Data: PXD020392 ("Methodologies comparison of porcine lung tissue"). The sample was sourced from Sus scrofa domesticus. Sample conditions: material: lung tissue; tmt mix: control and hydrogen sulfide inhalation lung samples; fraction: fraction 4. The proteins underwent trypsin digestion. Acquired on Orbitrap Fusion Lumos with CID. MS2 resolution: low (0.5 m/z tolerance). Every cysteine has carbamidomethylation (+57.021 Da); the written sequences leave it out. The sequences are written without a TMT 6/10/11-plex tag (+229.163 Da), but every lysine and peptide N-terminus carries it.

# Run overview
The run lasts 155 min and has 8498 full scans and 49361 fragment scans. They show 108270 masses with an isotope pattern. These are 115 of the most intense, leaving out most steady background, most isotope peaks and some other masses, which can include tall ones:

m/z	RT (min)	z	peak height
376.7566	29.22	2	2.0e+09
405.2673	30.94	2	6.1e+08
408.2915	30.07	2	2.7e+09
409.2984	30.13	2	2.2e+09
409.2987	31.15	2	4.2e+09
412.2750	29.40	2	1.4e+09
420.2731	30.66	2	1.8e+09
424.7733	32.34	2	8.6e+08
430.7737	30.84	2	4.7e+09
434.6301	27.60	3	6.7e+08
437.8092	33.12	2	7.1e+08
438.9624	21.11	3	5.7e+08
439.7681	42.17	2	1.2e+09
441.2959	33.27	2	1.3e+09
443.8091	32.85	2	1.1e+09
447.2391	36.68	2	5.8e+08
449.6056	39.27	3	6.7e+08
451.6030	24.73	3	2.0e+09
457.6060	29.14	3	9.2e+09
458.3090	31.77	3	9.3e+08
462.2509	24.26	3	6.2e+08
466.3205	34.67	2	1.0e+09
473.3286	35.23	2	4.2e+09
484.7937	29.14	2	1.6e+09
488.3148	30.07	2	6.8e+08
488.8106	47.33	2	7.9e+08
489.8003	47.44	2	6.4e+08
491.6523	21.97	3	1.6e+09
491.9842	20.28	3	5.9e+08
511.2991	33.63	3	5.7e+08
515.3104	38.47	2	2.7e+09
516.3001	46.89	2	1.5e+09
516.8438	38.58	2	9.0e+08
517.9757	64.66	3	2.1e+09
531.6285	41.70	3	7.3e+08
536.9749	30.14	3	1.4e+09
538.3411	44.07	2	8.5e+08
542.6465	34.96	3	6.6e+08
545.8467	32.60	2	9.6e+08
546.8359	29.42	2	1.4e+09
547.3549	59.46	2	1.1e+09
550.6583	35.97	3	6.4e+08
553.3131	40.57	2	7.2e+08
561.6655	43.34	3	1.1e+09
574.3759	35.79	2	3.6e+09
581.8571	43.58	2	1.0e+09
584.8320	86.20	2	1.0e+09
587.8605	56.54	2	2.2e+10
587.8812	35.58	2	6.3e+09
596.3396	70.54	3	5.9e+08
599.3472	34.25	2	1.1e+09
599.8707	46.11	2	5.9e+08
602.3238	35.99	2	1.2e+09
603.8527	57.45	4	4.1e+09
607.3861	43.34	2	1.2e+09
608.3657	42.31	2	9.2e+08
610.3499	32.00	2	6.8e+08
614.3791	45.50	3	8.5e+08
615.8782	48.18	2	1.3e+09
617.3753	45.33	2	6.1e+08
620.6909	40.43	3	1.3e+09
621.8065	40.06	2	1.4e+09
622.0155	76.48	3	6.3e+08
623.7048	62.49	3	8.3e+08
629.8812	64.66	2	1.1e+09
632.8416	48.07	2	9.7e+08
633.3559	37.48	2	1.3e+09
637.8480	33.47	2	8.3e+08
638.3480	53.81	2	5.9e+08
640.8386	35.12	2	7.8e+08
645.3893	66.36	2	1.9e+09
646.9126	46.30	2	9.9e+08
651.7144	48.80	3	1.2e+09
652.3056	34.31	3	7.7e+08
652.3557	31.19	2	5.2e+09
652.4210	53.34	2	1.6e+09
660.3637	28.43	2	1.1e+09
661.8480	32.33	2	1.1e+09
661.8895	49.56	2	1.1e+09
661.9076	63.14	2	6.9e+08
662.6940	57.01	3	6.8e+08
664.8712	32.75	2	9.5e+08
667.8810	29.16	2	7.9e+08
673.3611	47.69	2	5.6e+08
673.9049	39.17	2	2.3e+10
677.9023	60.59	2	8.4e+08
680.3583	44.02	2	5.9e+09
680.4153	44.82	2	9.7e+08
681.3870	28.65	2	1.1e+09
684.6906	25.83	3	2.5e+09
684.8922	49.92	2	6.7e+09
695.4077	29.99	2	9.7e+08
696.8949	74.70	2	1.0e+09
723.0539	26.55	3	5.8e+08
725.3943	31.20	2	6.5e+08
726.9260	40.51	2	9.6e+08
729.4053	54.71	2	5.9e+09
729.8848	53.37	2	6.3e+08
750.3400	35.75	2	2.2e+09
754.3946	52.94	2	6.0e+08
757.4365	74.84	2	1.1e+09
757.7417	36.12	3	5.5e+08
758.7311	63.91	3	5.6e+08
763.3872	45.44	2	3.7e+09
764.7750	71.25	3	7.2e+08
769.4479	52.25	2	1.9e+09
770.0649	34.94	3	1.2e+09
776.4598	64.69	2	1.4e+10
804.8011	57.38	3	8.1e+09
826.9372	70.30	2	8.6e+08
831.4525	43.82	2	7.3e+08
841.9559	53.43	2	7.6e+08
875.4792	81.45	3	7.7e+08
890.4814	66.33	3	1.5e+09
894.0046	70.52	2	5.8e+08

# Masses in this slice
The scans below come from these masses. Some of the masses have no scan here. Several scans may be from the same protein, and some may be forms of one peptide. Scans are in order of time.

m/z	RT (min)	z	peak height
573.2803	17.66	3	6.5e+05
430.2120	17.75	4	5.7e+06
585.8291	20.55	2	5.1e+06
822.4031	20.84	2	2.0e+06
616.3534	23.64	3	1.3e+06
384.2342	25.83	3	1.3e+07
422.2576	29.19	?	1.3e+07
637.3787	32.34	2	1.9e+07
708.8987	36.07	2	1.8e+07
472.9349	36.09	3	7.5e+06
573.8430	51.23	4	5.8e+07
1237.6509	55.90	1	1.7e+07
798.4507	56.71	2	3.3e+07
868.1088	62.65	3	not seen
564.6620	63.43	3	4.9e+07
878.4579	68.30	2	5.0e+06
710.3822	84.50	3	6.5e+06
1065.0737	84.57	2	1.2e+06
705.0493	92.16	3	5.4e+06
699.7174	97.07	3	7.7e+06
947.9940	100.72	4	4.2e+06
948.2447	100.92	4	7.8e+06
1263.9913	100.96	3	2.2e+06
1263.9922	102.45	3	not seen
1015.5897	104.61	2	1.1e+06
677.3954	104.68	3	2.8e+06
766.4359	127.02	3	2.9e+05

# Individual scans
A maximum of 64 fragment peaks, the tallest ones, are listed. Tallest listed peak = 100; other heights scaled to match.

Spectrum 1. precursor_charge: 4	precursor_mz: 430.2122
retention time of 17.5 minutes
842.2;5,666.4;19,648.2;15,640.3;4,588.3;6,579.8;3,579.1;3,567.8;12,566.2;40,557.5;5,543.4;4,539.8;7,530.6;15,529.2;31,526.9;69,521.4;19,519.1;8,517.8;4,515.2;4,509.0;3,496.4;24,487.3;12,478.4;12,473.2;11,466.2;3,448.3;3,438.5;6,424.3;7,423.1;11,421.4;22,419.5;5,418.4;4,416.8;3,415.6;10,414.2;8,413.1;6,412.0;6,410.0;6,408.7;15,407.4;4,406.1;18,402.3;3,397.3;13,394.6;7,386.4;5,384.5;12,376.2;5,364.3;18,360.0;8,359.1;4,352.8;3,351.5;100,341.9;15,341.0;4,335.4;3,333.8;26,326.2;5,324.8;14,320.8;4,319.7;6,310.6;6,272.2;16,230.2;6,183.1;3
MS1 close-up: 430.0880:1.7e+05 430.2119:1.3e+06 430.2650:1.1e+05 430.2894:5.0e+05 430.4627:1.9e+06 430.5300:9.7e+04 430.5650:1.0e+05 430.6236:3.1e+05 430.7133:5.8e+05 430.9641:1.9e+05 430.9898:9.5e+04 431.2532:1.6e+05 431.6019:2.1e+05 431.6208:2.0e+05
Identified fragments:
  272.2 y4^2
  333.8 b4^2
  351.5 y9^3
  364.3 y6^2
  397.3 y10^3 or b2-NH3
  406.1 y3
  414.2 b2
  478.4 y8^2
  487.3 b7-H2O^2
  496.4 b7^2
  526.9 y9^2
  529.2 b3
  539.8 b8^2
  588.3 b9^2
  640.3 y5
  648.2 b4-H2O or b10-H2O^2
  666.4 b4
  842.2 y7
Possible identities:
1. SPDHPLDSPHACR 0.99
From: Laminin subunit alpha-5 (A0A480YRQ6)

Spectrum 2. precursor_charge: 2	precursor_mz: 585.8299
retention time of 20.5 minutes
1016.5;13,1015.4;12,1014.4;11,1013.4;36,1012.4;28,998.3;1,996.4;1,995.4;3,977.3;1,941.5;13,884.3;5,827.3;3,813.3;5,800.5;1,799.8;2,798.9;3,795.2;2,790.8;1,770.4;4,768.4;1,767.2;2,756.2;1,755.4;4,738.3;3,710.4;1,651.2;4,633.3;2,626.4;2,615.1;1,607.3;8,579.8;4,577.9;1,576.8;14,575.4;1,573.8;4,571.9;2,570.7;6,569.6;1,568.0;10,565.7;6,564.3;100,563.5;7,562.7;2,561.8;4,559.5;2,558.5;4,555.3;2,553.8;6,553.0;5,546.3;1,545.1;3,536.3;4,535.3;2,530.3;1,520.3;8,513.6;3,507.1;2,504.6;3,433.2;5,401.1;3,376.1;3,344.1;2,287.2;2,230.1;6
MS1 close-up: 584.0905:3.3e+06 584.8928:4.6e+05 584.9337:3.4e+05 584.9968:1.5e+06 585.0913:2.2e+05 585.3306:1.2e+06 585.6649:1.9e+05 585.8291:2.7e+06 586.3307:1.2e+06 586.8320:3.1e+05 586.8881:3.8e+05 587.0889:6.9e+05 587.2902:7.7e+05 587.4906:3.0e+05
Identified fragments:
  344.1 b2
  376.1 y1
  401.1 b3
  433.2 y2
  520.3 y3
  536.3 a4
  564.3 b4
  576.8 parent-H2O^2
  607.3 y4
  651.2 b5
  738.3 b6
  770.4 y5
  795.2 b7
  827.3 y6
  884.3 y7
Possible identities:
1. GGGYSSGK 0.99
From: Protein disulfide-isomerase A6 (A0A8D0PGB8)

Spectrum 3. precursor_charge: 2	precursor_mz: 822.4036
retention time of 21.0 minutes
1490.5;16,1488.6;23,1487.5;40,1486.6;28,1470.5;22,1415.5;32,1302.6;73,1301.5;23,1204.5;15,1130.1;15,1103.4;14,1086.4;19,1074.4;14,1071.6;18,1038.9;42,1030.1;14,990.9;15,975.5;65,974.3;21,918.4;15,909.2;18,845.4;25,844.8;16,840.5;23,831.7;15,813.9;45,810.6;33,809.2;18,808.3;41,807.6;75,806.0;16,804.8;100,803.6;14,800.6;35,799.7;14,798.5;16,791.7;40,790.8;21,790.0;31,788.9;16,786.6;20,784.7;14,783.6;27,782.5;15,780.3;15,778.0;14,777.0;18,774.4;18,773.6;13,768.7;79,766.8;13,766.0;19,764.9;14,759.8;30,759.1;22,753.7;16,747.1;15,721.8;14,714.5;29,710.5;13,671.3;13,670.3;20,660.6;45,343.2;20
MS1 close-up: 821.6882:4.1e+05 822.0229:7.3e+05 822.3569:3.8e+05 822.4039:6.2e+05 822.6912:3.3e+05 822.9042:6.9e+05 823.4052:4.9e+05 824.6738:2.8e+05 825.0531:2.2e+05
Identified fragments: none made
Possible identities: unassigned

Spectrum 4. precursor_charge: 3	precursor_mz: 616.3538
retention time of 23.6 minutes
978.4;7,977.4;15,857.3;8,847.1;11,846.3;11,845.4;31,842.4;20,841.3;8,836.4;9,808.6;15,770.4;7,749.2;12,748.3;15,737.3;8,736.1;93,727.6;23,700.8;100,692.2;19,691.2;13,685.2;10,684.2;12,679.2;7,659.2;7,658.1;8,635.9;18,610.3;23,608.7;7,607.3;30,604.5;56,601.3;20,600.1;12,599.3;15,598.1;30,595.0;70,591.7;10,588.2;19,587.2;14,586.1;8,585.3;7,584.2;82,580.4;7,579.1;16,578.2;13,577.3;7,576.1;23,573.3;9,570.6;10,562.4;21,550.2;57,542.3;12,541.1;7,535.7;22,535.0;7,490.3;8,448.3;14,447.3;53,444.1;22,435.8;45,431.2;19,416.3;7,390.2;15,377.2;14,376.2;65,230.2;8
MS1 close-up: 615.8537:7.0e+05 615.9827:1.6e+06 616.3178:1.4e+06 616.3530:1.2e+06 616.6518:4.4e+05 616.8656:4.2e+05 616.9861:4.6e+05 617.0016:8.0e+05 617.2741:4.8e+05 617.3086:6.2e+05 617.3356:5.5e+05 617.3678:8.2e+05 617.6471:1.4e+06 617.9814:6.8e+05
Identified fragments:
  376.2 y1
  377.2 y1 13C
  435.8 b4^2
  447.3 y2
  448.3 y2 13C
  535.7 b6^2
  562.4 y3
  595.0 y9^2
  610.3 parent-H2O^3
  700.8 b9^2
  727.6 a3 or b10-H2O^2
  736.1 b10^2
  977.4 y7
  978.4 y7 13C
Possible identities:
1. KAPDAESQDAK 0.99
From: Zinc finger protein 830 (A0A8D1CC94)

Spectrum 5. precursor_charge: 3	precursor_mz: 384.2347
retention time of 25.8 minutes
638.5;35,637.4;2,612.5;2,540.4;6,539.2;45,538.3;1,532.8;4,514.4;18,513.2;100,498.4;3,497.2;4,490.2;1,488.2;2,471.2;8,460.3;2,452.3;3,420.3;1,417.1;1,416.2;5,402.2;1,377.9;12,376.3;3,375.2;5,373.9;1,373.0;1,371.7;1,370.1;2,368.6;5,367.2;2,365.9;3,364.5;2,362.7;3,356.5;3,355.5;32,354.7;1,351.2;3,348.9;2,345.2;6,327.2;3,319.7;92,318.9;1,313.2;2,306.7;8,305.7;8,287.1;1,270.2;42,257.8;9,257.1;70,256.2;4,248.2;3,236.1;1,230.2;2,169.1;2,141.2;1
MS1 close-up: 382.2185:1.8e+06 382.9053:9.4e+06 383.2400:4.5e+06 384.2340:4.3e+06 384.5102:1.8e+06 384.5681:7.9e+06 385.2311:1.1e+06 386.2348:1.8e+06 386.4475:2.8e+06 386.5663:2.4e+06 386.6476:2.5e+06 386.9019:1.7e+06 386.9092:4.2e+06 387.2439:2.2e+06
Identified fragments:
  257.1 y5^2
  270.2 b3^2
  306.7 y6^2
  319.7 b4^2
  327.2 y3-H2O
  345.2 y3
  375.2 y7^2
  416.2 y4
  417.1 y4 13C
  460.3 b7^2
  513.2 y5
  514.4 y5 13C
  539.2 b3
  540.4 b3 13C
Possible identities:
1. ATHVPALGR 0.99
From: Laminin subunit alpha-5 (A0A480YRQ6)

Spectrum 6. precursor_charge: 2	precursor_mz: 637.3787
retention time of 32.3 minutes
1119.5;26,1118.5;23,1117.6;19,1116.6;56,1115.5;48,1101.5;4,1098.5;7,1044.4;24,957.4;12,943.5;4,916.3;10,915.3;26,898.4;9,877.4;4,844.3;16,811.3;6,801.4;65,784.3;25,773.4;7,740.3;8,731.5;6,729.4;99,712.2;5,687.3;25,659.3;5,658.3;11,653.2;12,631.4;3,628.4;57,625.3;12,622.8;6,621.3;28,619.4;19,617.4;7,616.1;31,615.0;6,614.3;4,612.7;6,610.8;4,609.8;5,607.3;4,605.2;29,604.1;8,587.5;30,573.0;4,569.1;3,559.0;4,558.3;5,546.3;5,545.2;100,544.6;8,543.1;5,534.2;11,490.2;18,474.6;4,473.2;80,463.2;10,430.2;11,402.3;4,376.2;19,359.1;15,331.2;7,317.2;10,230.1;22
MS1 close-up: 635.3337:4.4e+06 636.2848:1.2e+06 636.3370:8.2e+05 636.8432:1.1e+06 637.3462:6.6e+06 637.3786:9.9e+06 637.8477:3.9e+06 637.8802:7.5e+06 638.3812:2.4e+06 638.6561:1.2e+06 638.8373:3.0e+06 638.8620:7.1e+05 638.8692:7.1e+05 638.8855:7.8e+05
Identified fragments:
  317.2 b1
  359.1 y1-NH3
  376.2 y1
  402.3 a2
  430.2 b2
  473.2 y2
  545.2 b3
  546.3 b3 13C
  628.4 parent-H2O^2
  658.3 y4
  687.3 b5
  729.4 y5
  773.4 a6
  784.3 b6-NH3
  801.4 b6
  844.3 y6
  898.4 b7
  957.4 y7
Possible identities:
1. SLDAANPK 0.99
From: Laminin subunit alpha-5 (A0A480YRQ6)

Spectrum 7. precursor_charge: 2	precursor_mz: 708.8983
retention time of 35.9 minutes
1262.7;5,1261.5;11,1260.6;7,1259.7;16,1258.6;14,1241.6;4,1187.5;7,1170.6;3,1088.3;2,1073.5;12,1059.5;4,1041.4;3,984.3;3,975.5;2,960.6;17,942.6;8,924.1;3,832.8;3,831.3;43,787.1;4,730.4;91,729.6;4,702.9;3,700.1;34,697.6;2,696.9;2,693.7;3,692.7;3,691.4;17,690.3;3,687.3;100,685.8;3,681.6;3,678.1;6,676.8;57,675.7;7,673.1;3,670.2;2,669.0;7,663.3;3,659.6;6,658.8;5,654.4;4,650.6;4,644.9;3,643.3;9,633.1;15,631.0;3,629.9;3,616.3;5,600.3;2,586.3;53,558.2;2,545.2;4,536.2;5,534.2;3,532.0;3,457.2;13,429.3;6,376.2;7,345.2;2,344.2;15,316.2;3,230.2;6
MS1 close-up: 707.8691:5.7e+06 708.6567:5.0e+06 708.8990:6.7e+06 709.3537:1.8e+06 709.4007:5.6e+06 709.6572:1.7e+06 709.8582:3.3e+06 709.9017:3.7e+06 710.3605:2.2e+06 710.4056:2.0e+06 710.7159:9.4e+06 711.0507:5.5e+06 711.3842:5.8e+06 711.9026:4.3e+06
Identified fragments:
  316.2 a1
  344.2 b1
  376.2 y1
  429.3 a2
  457.2 b2
  536.2 y2
  586.3 b3
  616.3 y3-NH3
  633.1 y3
  687.3 b4
  700.1 parent-H2O^2
  730.4 y4
  831.3 y5
  960.6 y6
  1041.4 b7
  1073.5 y7
Possible identities:
1. NLETPPCK 0.99
From: Adenylate kinase 3 (AK2, A0A8D0WAT3)

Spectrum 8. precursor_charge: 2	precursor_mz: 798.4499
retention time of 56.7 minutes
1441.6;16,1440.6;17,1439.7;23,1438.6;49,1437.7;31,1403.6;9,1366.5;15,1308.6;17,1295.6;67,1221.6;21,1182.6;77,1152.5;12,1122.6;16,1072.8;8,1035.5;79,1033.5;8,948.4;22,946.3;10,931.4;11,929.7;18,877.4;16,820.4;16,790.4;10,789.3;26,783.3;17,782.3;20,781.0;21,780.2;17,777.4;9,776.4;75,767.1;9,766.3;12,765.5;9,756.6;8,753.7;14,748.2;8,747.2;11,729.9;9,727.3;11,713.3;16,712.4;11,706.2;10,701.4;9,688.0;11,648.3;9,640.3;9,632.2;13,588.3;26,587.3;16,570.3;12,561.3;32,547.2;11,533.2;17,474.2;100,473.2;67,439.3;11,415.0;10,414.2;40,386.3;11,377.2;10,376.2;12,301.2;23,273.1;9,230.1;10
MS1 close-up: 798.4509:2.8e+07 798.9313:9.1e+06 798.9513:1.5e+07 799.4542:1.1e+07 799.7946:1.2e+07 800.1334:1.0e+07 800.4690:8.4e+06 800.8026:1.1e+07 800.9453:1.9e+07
Identified fragments:
  273.1 a1
  301.2 b1
  386.3 a2
  414.2 b2
  415.0 b2 13C
  474.2 y4
  533.2 a3
  561.3 b3
  632.2 y6
  648.3 b4 or y12^2
  776.4 b5
  777.4 b5 13C
  789.3 parent-H2O^2
  820.4 y8
  877.4 b6
  931.4 y9-NH3
  948.4 y9
  1033.5 b8-H2O
  1035.5 y10
  1122.6 b9
  1182.6 y11
  1221.6 b10
  1295.6 y12
  1308.6 b11
  1403.6 b12-H2O
Possible identities:
1. ALFSQTSSAVSLR 0.99
From: Laminin subunit alpha-5 (A0A480YRQ6)

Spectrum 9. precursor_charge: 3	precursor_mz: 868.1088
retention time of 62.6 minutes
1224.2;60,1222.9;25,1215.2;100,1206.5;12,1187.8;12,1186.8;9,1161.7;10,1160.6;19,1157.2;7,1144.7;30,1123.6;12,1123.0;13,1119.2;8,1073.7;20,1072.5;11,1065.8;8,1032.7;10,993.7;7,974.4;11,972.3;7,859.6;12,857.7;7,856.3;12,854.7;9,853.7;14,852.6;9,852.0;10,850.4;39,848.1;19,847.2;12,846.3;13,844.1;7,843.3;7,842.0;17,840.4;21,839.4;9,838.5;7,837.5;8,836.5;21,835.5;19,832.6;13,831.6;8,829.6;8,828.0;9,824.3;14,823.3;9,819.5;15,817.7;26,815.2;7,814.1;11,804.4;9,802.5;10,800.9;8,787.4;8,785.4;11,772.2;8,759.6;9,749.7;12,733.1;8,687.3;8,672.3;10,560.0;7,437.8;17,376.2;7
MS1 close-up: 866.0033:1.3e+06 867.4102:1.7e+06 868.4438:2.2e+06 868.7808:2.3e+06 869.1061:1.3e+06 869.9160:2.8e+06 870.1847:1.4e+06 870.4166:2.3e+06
Identified fragments:
  437.8 y7^2
  560.0 y9^2
  672.3 b4
  785.4 b5
  1072.5 b8
  1073.7 y19^2
  1123.0 y20^2
  1157.2 b19^2
Possible identities:
1. QVNTISEAIVAEEDEEGRLDR 0.90
From: Zinc finger protein 830 (A0A8D1CC94)

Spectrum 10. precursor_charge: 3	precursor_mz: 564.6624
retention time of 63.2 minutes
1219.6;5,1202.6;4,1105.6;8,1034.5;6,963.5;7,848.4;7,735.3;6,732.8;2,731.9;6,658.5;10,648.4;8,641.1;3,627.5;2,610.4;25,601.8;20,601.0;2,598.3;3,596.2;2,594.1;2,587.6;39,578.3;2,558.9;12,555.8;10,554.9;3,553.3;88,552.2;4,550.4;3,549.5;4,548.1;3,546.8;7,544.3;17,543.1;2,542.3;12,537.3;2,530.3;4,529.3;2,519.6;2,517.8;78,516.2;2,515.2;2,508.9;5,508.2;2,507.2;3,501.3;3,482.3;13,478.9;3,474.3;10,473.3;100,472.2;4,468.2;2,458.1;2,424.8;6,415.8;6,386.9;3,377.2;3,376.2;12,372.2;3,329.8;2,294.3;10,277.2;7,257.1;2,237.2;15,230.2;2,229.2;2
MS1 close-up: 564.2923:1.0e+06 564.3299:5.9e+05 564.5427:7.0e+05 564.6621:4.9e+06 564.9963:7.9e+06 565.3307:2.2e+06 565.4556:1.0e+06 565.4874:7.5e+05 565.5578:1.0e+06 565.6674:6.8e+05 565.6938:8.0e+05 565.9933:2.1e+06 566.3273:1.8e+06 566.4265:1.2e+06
Relative to scan 6, the neutral mass is about 418.22 Da heavier. Recurring here: that scan's y1 and y2. Moved by the same mass: that scan's b1 to 735.3 (b5 here), b2 to 848.4 (b6 here), b3 to 963.5 (b7 here), b5 to 1105.6 (b9 here), b6 to 1219.6 (b10 here).
Identified fragments:
  237.2 y2^2
  294.3 y3^2
  329.8 y4^2
  372.2 a2
  376.2 y1
  377.2 y1 13C
  415.8 b6-H2O^2
  424.8 b6^2
  473.3 y2
  474.3 y2 13C
  482.3 b7^2
  501.3 b3
  517.8 b8^2
  544.3 b9-H2O^2
  553.3 b9^2
  558.9 parent-H2O^3
  587.6 y3 or y9-H2O^2
  601.8 b10-H2O^2 or b10-NH3^2
  610.4 b10^2
  648.4 b4
  658.5 y4 or b11^2
  735.3 b5
  848.4 b6
  963.5 b7
  1034.5 b8
  1105.6 b9
  1202.6 b10-NH3
  1219.6 b10
Possible identities:
1. LGTFSLDAANPK 0.99
From: Laminin subunit alpha-5 (A0A480YRQ6)

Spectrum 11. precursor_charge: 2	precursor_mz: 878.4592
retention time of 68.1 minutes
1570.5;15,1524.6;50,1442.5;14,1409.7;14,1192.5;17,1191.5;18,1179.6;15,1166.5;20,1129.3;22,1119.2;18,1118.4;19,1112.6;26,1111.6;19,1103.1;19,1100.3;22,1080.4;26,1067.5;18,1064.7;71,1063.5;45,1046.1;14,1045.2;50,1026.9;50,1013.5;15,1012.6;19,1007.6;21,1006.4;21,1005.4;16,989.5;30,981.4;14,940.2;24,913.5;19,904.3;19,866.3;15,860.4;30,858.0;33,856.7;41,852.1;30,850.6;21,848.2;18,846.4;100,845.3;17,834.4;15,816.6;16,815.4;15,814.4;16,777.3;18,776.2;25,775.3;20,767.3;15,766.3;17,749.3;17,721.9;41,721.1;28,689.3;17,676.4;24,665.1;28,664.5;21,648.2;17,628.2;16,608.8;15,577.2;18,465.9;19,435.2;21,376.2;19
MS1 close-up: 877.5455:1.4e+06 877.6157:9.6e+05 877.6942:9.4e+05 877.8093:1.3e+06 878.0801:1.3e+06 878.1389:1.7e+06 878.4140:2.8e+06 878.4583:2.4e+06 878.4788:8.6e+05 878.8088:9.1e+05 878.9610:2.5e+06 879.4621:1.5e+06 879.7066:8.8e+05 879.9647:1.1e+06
Identified fragments:
  577.2 b3
  648.2 a4
  676.4 b4
  689.3 y6
  775.3 b5
  852.1 y7
  904.3 b6
  981.4 y8
  1067.5 b7
  1080.4 y9
  1166.5 b8
  1179.6 y10
  1409.7 b10
  1524.6 b11
Possible identities:
1. YALVVEYVNEDGR 0.99
From: Laminin subunit alpha-5 (A0A480YRQ6)

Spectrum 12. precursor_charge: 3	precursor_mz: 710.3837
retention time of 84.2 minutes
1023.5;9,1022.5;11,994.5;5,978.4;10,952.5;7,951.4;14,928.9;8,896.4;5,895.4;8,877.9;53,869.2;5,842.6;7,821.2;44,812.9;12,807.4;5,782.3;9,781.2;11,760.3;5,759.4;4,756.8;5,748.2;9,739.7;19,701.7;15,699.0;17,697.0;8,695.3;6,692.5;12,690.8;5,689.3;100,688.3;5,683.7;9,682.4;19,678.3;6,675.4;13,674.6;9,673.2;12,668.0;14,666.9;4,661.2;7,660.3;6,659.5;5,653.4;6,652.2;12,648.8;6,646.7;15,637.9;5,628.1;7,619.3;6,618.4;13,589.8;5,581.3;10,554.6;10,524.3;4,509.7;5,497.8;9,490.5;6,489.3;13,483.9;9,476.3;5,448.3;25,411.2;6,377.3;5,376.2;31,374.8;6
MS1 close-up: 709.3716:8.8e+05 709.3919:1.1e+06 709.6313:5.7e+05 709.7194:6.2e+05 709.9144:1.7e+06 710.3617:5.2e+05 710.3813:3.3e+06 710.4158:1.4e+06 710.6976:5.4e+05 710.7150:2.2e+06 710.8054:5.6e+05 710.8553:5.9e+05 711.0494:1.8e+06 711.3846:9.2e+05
Identified fragments:
  411.2 y3
  476.3 y8^2
  524.3 y4
  589.8 b8^2
  618.4 b9^2 or y11^2
  652.2 y5
  739.7 b11^2
  748.2 b4
  781.2 y6
  821.2 y14^2
  895.4 b5
  896.4 b5 13C
  928.9 b14^2
  951.4 y8
  952.5 y8 13C
  978.4 b15^2
  994.5 b6
  1022.5 y9
  1023.5 y9 13C
Possible identities:
1. EELM[Oxidation]M[Oxidation]VLAGLEQLHVR 0.99
From: Laminin subunit alpha-5 (A0A480YRQ6)

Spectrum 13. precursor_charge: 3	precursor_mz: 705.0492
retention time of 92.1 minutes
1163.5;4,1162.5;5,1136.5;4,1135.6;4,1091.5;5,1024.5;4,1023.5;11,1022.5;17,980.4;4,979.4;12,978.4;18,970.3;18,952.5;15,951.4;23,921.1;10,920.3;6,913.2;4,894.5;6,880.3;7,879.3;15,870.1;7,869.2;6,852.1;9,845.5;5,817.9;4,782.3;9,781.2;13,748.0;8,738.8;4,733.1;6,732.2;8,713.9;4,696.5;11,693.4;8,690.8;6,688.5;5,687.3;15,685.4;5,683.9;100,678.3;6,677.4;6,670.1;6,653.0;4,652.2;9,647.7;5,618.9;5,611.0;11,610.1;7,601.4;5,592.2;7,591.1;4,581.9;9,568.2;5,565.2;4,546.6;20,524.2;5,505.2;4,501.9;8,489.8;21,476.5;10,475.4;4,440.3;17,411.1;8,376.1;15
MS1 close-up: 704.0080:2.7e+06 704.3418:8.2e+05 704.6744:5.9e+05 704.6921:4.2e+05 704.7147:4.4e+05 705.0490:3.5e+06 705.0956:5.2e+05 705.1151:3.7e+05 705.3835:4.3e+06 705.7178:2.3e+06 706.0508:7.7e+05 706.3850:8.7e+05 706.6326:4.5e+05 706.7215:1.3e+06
Against scan 12, this peptide measures about 16.00 Da lighter. Recurring here: scan 12's y3, y4, y5, y8, y8^2 and y9. Shifted by that mass, divided by the ion's charge: scan 12's b4 to 732.2, b5 to 879.3, b6 to 978.4, b8^2 to 581.9, b15^2 to 970.3.
Identified fragments:
  411.1 y3
  440.3 b5^2
  476.5 y8^2
  489.8 b6^2
  524.2 y4
  568.2 y10^2
  581.9 b8^2
  652.2 y5
  732.2 b4
  748.0 y13-H2O^2
  852.1 b13^2
  879.3 b5
  880.3 b5 13C
  894.5 y7
  920.3 b14^2
  951.4 y8
  952.5 y8 13C
  970.3 b15^2
  978.4 b6
  979.4 b6 13C
  1022.5 y9
  1023.5 y9 13C
  1091.5 b7
  1135.6 y10
  1162.5 b8
  1163.5 b8 13C
Possible identities:
1. EELMM[Oxidation]VLAGLEQLHVR 0.65
2. EELM[Oxidation]MVLAGLEQLHVR 0.35
Positional isomers that this scan does not fully resolve.
From: Laminin subunit alpha-5 (A0A480YRQ6)

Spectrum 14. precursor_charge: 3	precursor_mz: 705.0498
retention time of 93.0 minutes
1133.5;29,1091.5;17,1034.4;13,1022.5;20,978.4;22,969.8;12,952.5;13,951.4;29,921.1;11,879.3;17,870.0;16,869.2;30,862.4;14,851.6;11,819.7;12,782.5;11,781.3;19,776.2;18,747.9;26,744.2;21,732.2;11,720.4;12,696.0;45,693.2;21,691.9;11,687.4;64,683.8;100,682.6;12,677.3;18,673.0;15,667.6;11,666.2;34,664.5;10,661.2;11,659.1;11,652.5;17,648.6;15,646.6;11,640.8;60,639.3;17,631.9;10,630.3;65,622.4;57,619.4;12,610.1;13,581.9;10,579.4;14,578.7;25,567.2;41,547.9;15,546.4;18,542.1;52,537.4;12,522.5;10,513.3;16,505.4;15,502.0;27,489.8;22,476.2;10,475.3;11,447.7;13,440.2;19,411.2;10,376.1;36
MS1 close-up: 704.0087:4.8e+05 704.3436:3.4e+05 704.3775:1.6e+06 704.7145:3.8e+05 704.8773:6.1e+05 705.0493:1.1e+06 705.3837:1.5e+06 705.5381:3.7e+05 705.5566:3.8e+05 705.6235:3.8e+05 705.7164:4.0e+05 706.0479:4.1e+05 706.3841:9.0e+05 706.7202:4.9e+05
Compared with scan 12, this peptide measures about 16.00 Da lighter. Recurring here: scan 12's y3, y6, y8 and y9. Moved by the same mass, divided by the ion's charge: scan 12's b4 to 732.2, b5 to 879.3, b6 to 978.4, b8^2 to 581.9.
Identified fragments:
  411.2 y3
  581.9 b8^2
  732.2 b4
  781.3 y6
  879.3 b5
  951.4 y8
  952.5 y8 13C
  978.4 b6
  1022.5 y9
  1091.5 b7
Possible identities:
1. EELMM[Oxidation]VLAGLEQLHVR 0.50
2. EELM[Oxidation]MVLAGLEQLHVR 0.40
Positional isomers that this scan does not fully resolve.
From: Laminin subunit alpha-5 (A0A480YRQ6)

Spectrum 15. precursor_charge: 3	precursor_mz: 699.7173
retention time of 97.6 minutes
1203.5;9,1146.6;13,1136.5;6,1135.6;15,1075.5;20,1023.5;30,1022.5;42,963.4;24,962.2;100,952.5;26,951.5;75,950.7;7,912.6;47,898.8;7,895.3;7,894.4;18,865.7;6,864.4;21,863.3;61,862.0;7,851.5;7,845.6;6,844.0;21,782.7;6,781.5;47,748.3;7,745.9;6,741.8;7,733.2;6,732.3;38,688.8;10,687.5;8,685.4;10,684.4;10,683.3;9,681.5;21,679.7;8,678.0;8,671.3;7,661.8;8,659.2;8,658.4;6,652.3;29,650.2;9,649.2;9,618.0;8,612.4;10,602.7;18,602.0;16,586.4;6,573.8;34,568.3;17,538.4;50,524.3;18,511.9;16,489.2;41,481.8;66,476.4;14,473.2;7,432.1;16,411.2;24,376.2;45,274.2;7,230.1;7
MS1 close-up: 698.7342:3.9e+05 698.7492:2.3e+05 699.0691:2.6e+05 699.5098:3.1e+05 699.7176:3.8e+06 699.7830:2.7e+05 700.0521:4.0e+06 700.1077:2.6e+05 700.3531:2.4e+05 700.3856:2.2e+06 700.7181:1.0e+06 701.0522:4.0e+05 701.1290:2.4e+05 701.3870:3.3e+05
Relative to scan 12, this peptide measures about 32.00 Da lighter. Recurring here: scan 12's y3, y4, y5, y6, y8, y8^2 and y9. Moved by the same mass, divided by the ion's charge: that scan's b5 to 863.3, b8^2 to 573.8, b14^2 to 912.6.
Identified fragments:
  274.2 y2
  411.2 y3
  432.1 b5^2
  476.4 y8^2
  481.8 b6^2
  511.9 y9^2
  524.3 y4
  538.4 b7^2
  568.3 y10^2
  573.8 b8^2
  602.7 b9^2
  618.0 y11^2
  652.3 y5
  659.2 b10^2
  683.3 y12^2
  732.3 b4
  733.2 b4 13C
  781.5 y6
  844.0 b13^2
  863.3 b5
  864.4 b5 13C
  894.4 y7
  895.3 y7 13C
  912.6 b14^2
  951.5 y8
  952.5 y8 13C
  962.2 b15^2 or b6
  1022.5 y9
  1023.5 y9 13C
  1075.5 b7
  1135.6 y10
  1136.5 y10 13C
  1146.6 b8
  1203.5 b9
Possible identities:
1. EELMMVLAGLEQLHVR 0.99
From: Laminin subunit alpha-5 (A0A480YRQ6)

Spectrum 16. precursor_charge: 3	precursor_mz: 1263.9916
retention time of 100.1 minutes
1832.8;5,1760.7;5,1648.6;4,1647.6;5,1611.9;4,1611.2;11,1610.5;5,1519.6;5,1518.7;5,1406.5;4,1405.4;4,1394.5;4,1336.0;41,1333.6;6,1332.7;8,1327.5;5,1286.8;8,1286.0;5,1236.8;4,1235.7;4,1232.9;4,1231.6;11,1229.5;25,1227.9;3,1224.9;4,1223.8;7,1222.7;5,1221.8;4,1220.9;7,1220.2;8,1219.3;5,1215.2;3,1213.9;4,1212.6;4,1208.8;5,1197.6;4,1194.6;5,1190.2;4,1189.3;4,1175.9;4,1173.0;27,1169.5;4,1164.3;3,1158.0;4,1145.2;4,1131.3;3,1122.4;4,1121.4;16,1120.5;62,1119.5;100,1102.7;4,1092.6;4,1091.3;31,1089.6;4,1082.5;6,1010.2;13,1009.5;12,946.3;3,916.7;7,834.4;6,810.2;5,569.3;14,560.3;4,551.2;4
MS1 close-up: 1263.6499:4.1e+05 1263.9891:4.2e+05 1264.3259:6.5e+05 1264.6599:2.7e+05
Identified fragments:
  560.3 y10^2
  569.3 y5
  834.4 b6
  1009.5 b17^2
  1091.3 b18^2 or b8
  1119.5 y10
  1120.5 y10 13C
  1173.0 b19^2
  1220.2 b20-H2O^2
  1229.5 b20^2
  1332.7 y13
  1333.6 y13 13C
  1336.0 b23^2
  1518.7 b12
  1611.2 b28^2
  1760.7 b14
Possible identities:
1. ATVFSVEQENALELADAYYLGGVPPDQLPPSLR selected as M+1 0.90
From: Laminin subunit alpha-5 (A0A480YRQ6)

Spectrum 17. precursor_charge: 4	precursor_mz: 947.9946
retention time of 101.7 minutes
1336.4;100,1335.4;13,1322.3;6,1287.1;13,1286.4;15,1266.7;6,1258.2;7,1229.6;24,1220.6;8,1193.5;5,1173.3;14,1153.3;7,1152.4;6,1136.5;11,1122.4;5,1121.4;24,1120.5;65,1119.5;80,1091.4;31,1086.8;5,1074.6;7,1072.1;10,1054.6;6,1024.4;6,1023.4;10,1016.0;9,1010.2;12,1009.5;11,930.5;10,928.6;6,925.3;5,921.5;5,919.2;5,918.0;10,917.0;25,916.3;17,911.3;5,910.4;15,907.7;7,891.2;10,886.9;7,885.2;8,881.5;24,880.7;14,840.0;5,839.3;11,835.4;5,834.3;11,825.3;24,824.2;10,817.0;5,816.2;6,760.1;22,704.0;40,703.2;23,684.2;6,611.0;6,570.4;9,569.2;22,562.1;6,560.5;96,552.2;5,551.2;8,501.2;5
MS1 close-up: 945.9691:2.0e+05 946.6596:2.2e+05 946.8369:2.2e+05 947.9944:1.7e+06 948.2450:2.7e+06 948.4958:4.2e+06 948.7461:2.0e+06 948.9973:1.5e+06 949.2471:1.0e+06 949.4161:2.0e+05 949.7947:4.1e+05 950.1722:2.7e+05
Identified fragments:
  501.2 b3
  560.5 y10^2
  569.2 y5
  570.4 y5 13C
  834.3 b6
  835.4 b6 13C
  925.3 y8
  1009.5 b17^2
  1091.4 b8 or b18^2
  1119.5 y10
  1120.5 y10 13C
  1136.5 y21^2
  1220.6 b9
  1286.4 b22^2
Possible identities:
1. ATVFSVEQENALELADAYYLGGVPPDQLPPSLR 0.90
From: Laminin subunit alpha-5 (A0A480YRQ6)

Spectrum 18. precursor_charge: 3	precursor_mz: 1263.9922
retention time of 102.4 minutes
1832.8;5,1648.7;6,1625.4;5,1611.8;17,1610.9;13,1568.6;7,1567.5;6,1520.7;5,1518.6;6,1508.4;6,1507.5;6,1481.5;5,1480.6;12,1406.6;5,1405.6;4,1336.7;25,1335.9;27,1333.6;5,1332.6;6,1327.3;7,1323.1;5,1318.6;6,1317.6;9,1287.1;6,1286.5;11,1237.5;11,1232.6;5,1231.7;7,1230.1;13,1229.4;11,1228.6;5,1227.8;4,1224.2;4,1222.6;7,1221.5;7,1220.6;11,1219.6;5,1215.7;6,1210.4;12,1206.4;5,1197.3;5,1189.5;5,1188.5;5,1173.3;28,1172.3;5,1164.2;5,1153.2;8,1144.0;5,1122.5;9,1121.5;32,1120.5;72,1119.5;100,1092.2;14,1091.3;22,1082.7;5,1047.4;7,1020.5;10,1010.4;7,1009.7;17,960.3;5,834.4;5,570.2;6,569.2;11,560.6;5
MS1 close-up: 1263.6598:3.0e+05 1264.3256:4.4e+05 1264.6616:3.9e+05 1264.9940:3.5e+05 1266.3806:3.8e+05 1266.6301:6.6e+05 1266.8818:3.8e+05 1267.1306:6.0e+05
Identified fragments:
  569.2 y5
  834.4 b6
  1009.7 b17^2
  1091.3 b18^2 or b8
  1119.5 y10
  1120.5 y10 13C
  1220.6 b9
  1221.5 b9 13C
  1229.4 b20^2
  1286.5 b22^2
  1317.6 b10-NH3
  1318.6 b10-NH3 13C
  1332.6 y13
  1333.6 y13 13C
  1335.9 b23^2
  1405.6 b11
  1406.6 b11 13C
  1610.9 b28^2
Possible identities:
1. ATVFSVEQENALELADAYYLGGVPPDQLPPSLR selected as M+1 0.90
From: Laminin subunit alpha-5 (A0A480YRQ6)

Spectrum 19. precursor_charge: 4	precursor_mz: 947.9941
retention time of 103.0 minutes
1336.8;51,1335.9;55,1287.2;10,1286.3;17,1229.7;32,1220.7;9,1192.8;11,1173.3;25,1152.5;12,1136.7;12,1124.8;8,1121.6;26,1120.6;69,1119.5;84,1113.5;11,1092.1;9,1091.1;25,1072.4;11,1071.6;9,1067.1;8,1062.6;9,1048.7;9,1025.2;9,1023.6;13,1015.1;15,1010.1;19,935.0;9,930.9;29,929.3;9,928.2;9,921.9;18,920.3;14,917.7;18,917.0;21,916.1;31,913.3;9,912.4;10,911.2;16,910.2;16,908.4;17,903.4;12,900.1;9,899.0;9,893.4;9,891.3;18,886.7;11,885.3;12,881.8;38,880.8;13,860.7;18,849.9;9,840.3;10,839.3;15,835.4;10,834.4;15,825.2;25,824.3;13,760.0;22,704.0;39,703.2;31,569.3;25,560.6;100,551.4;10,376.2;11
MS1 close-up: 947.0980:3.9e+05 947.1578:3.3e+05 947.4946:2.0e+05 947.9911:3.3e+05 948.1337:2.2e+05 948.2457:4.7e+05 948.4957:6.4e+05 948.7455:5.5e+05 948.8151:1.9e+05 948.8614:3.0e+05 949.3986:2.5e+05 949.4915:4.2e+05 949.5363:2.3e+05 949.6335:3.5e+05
The same precursor as scan 17. The peaks in common include that scan's b6, b22^2, y5, y10 and y10^2.
Identified fragments:
  560.6 y10^2
  569.3 y5
  834.4 b6
  835.4 b6 13C
  886.7 y16^2
  908.4 y8-NH3
  921.9 y17^2
  1015.1 y19^2
  1071.6 y20^2
  1091.1 b18^2
  1119.5 y10
  1120.6 y10 13C
  1192.8 y22^2
  1286.3 b22^2
  1335.9 b23^2
Possible identities:
1. ATVFSVEQENALELADAYYLGGVPPDQLPPSLR 0.90
From: Laminin subunit alpha-5 (A0A480YRQ6)

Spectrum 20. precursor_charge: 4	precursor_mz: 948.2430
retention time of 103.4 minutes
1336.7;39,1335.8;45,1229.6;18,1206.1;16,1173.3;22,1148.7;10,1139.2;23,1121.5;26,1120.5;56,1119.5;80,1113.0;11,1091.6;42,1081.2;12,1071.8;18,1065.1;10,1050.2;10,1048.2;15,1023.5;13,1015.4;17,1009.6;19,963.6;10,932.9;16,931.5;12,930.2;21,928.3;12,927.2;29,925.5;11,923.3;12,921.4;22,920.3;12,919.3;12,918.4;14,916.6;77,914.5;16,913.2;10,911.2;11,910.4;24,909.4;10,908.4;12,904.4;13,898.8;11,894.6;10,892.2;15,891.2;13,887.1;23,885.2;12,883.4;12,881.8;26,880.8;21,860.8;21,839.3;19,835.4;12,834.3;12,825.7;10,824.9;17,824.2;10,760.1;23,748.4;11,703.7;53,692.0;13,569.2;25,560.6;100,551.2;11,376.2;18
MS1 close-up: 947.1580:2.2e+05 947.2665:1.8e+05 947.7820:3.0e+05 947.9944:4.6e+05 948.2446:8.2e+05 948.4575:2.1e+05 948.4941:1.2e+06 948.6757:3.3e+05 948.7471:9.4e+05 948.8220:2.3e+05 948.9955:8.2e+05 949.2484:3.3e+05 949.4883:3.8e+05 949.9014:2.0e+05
Identified fragments:
  560.6 y10^2
  569.2 y5
  834.3 b6
  887.1 y16^2
  908.4 y8-H2O
  916.6 b15^2
  963.6 b7
  1009.6 b17^2
  1015.4 y19^2
  1023.5 y9
  1335.8 b23^2
Possible identities:
1. ATVFSVEQENALELADAYYLGGVPPDQ[Deamidated]LPPSLR 0.30
From: Laminin subunit alpha-5 (A0A480YRQ6), if the peptide is right

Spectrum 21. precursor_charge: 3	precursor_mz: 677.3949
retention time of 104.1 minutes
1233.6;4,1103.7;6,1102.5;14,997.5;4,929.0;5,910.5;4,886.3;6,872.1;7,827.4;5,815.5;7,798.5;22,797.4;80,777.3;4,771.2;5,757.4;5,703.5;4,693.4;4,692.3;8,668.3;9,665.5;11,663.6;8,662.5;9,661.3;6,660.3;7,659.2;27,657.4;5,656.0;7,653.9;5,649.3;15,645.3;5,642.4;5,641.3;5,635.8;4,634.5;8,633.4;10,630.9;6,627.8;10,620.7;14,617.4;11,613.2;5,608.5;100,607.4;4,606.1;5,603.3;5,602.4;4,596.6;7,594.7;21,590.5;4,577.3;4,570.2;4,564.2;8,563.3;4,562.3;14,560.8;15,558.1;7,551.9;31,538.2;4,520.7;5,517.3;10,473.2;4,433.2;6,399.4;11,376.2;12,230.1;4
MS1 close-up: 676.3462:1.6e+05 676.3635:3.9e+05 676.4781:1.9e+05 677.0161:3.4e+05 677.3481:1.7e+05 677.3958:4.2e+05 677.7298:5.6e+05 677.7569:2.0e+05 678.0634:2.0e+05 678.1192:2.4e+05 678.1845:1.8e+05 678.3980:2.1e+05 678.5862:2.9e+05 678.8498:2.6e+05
Identified fragments:
  399.4 y7^2
  517.3 a3 or b7^2
  551.9 b8-H2O^2
  560.8 b8^2
  608.5 b9-H2O^2
  617.4 b9^2
  757.4 b5
  797.4 y7
  798.5 y7 13C
  815.5 b13^2
  872.1 b14^2
  910.5 y8
  997.5 y9
  1102.5 b8-H2O
  1103.7 b8-H2O 13C
  1233.6 b9
Possible identities:
1. LDSVIEFSIPDALLIR 0.90
From: Adenylate kinase 3 (AK2, A0A8D0WAT3)

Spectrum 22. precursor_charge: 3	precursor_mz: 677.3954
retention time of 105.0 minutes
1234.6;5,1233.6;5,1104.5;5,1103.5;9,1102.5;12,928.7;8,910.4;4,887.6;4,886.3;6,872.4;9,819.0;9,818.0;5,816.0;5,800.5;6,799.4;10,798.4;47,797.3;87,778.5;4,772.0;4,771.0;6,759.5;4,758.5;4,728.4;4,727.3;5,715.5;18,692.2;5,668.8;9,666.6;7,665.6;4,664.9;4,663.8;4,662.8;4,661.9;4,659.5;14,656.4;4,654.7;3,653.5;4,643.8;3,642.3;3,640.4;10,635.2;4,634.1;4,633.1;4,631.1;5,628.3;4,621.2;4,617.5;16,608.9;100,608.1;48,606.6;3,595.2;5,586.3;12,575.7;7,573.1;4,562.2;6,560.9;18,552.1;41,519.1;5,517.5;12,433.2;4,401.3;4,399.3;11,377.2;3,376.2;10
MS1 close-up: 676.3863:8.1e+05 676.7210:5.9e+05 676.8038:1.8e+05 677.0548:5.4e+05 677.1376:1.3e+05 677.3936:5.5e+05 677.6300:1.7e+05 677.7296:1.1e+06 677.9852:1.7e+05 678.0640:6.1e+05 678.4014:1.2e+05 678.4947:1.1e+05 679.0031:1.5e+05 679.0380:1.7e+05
Same precursor as scan 21. Recurring here: scan 21's b8^2, b9, b9^2, b14^2, y7 and y7^2.
Identified fragments:
  399.3 y7^2
  401.3 y3
  517.5 a3 or b7^2
  552.1 b8-H2O^2
  560.9 b8^2
  573.1 y10^2
  617.5 b9^2
  797.3 y7
  798.4 y7 13C
  872.4 b14^2
  928.7 b15^2
  1102.5 b8-H2O
  1103.5 b8-H2O 13C
  1233.6 b9
Possible identities:
1. LDSVIEFSIPDALLIR 0.90
From: Adenylate kinase 3 (AK2, A0A8D0WAT3)

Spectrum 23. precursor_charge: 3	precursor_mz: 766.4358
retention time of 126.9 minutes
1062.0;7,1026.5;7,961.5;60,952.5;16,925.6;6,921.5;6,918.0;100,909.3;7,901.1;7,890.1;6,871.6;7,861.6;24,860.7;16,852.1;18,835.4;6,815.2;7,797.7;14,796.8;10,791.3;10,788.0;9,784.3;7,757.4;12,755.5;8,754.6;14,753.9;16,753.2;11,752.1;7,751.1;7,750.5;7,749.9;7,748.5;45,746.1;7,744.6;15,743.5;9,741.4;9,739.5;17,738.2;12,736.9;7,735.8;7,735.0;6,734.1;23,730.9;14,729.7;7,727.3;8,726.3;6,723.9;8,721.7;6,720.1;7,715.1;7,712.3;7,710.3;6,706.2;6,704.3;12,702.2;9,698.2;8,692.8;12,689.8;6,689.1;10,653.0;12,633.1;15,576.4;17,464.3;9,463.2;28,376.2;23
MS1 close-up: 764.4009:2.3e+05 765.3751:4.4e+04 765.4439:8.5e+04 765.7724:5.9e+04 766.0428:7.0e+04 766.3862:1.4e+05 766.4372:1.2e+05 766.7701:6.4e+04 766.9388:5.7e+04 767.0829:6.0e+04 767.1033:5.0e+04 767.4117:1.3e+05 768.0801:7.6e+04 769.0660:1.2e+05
Identified fragments: none made
Possible identities: no reliable match

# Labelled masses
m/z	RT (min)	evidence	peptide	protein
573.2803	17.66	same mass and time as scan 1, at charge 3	SPDHPLDSPHACR	Laminin subunit alpha-5 (A0A480YRQ6)
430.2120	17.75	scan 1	SPDHPLDSPHACR	Laminin subunit alpha-5 (A0A480YRQ6)
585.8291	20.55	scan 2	GGGYSSGK	Protein disulfide-isomerase A6 (A0A8D0PGB8)
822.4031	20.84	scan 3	unassigned	-
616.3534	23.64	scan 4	KAPDAESQDAK	Zinc finger protein 830 (A0A8D1CC94)
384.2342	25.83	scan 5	ATHVPALGR	Laminin subunit alpha-5 (A0A480YRQ6)
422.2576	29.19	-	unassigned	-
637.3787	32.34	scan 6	SLDAANPK	Laminin subunit alpha-5 (A0A480YRQ6)
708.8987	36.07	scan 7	NLETPPCK	AK2
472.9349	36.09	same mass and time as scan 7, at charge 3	NLETPPCK	AK2
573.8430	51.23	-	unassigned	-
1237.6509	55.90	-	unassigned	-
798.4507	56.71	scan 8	ALFSQTSSAVSLR	Laminin subunit alpha-5 (A0A480YRQ6)
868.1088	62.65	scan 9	QVNTISEAIVAEEDEEGRLDR	Zinc finger protein 830 (A0A8D1CC94)
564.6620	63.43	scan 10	LGTFSLDAANPK	Laminin subunit alpha-5 (A0A480YRQ6)
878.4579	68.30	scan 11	YALVVEYVNEDGR	Laminin subunit alpha-5 (A0A480YRQ6)
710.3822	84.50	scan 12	EELM[Oxidation]M[Oxidation]VLAGLEQLHVR	Laminin subunit alpha-5 (A0A480YRQ6)
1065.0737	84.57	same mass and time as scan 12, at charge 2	EELM[Oxidation]M[Oxidation]VLAGLEQLHVR	Laminin subunit alpha-5 (A0A480YRQ6)
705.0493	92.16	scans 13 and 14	EELMM[Oxidation]VLAGLEQLHVR (site uncertain)	Laminin subunit alpha-5 (A0A480YRQ6)
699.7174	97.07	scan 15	EELMMVLAGLEQLHVR	Laminin subunit alpha-5 (A0A480YRQ6)
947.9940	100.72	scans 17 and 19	ATVFSVEQENALELADAYYLGGVPPDQLPPSLR	Laminin subunit alpha-5 (A0A480YRQ6)
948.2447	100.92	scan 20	ATVFSVEQENALELADAYYLGGVPPDQ[Deamidated]LPPSLR (only a guess)	Laminin subunit alpha-5 (A0A480YRQ6), if the peptide is right
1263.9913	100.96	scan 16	ATVFSVEQENALELADAYYLGGVPPDQLPPSLR selected as M+1	Laminin subunit alpha-5 (A0A480YRQ6)
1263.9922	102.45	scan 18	ATVFSVEQENALELADAYYLGGVPPDQLPPSLR selected as M+1	Laminin subunit alpha-5 (A0A480YRQ6)
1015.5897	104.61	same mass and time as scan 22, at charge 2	LDSVIEFSIPDALLIR	AK2
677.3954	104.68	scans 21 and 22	LDSVIEFSIPDALLIR	AK2
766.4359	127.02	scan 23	unassigned	-

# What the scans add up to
- Scans 1, 5, 6, 8, 10, 11, 12, 13, 14, 15, 16, 17, 18 and 19: 8 peptides of Laminin subunit alpha-5 (A0A480YRQ6). These scans cover residues 414-426, 1106-1118, 1287-1295, 1621-1632, 1786-1814 and 3053-3085 of its 3707 residues. Scan 20 may belong here too.
- Scans 4 and 9: 2 peptides of Zinc finger protein 830 (A0A8D1CC94). These scans cover residues 97-107 and 278-298 of its 367 residues.
- Scans 7, 21 and 22: 2 peptides of Adenylate kinase 3 (AK2, A0A8D0WAT3). These scans cover residues 88-95 and 124-139 of its 328 residues.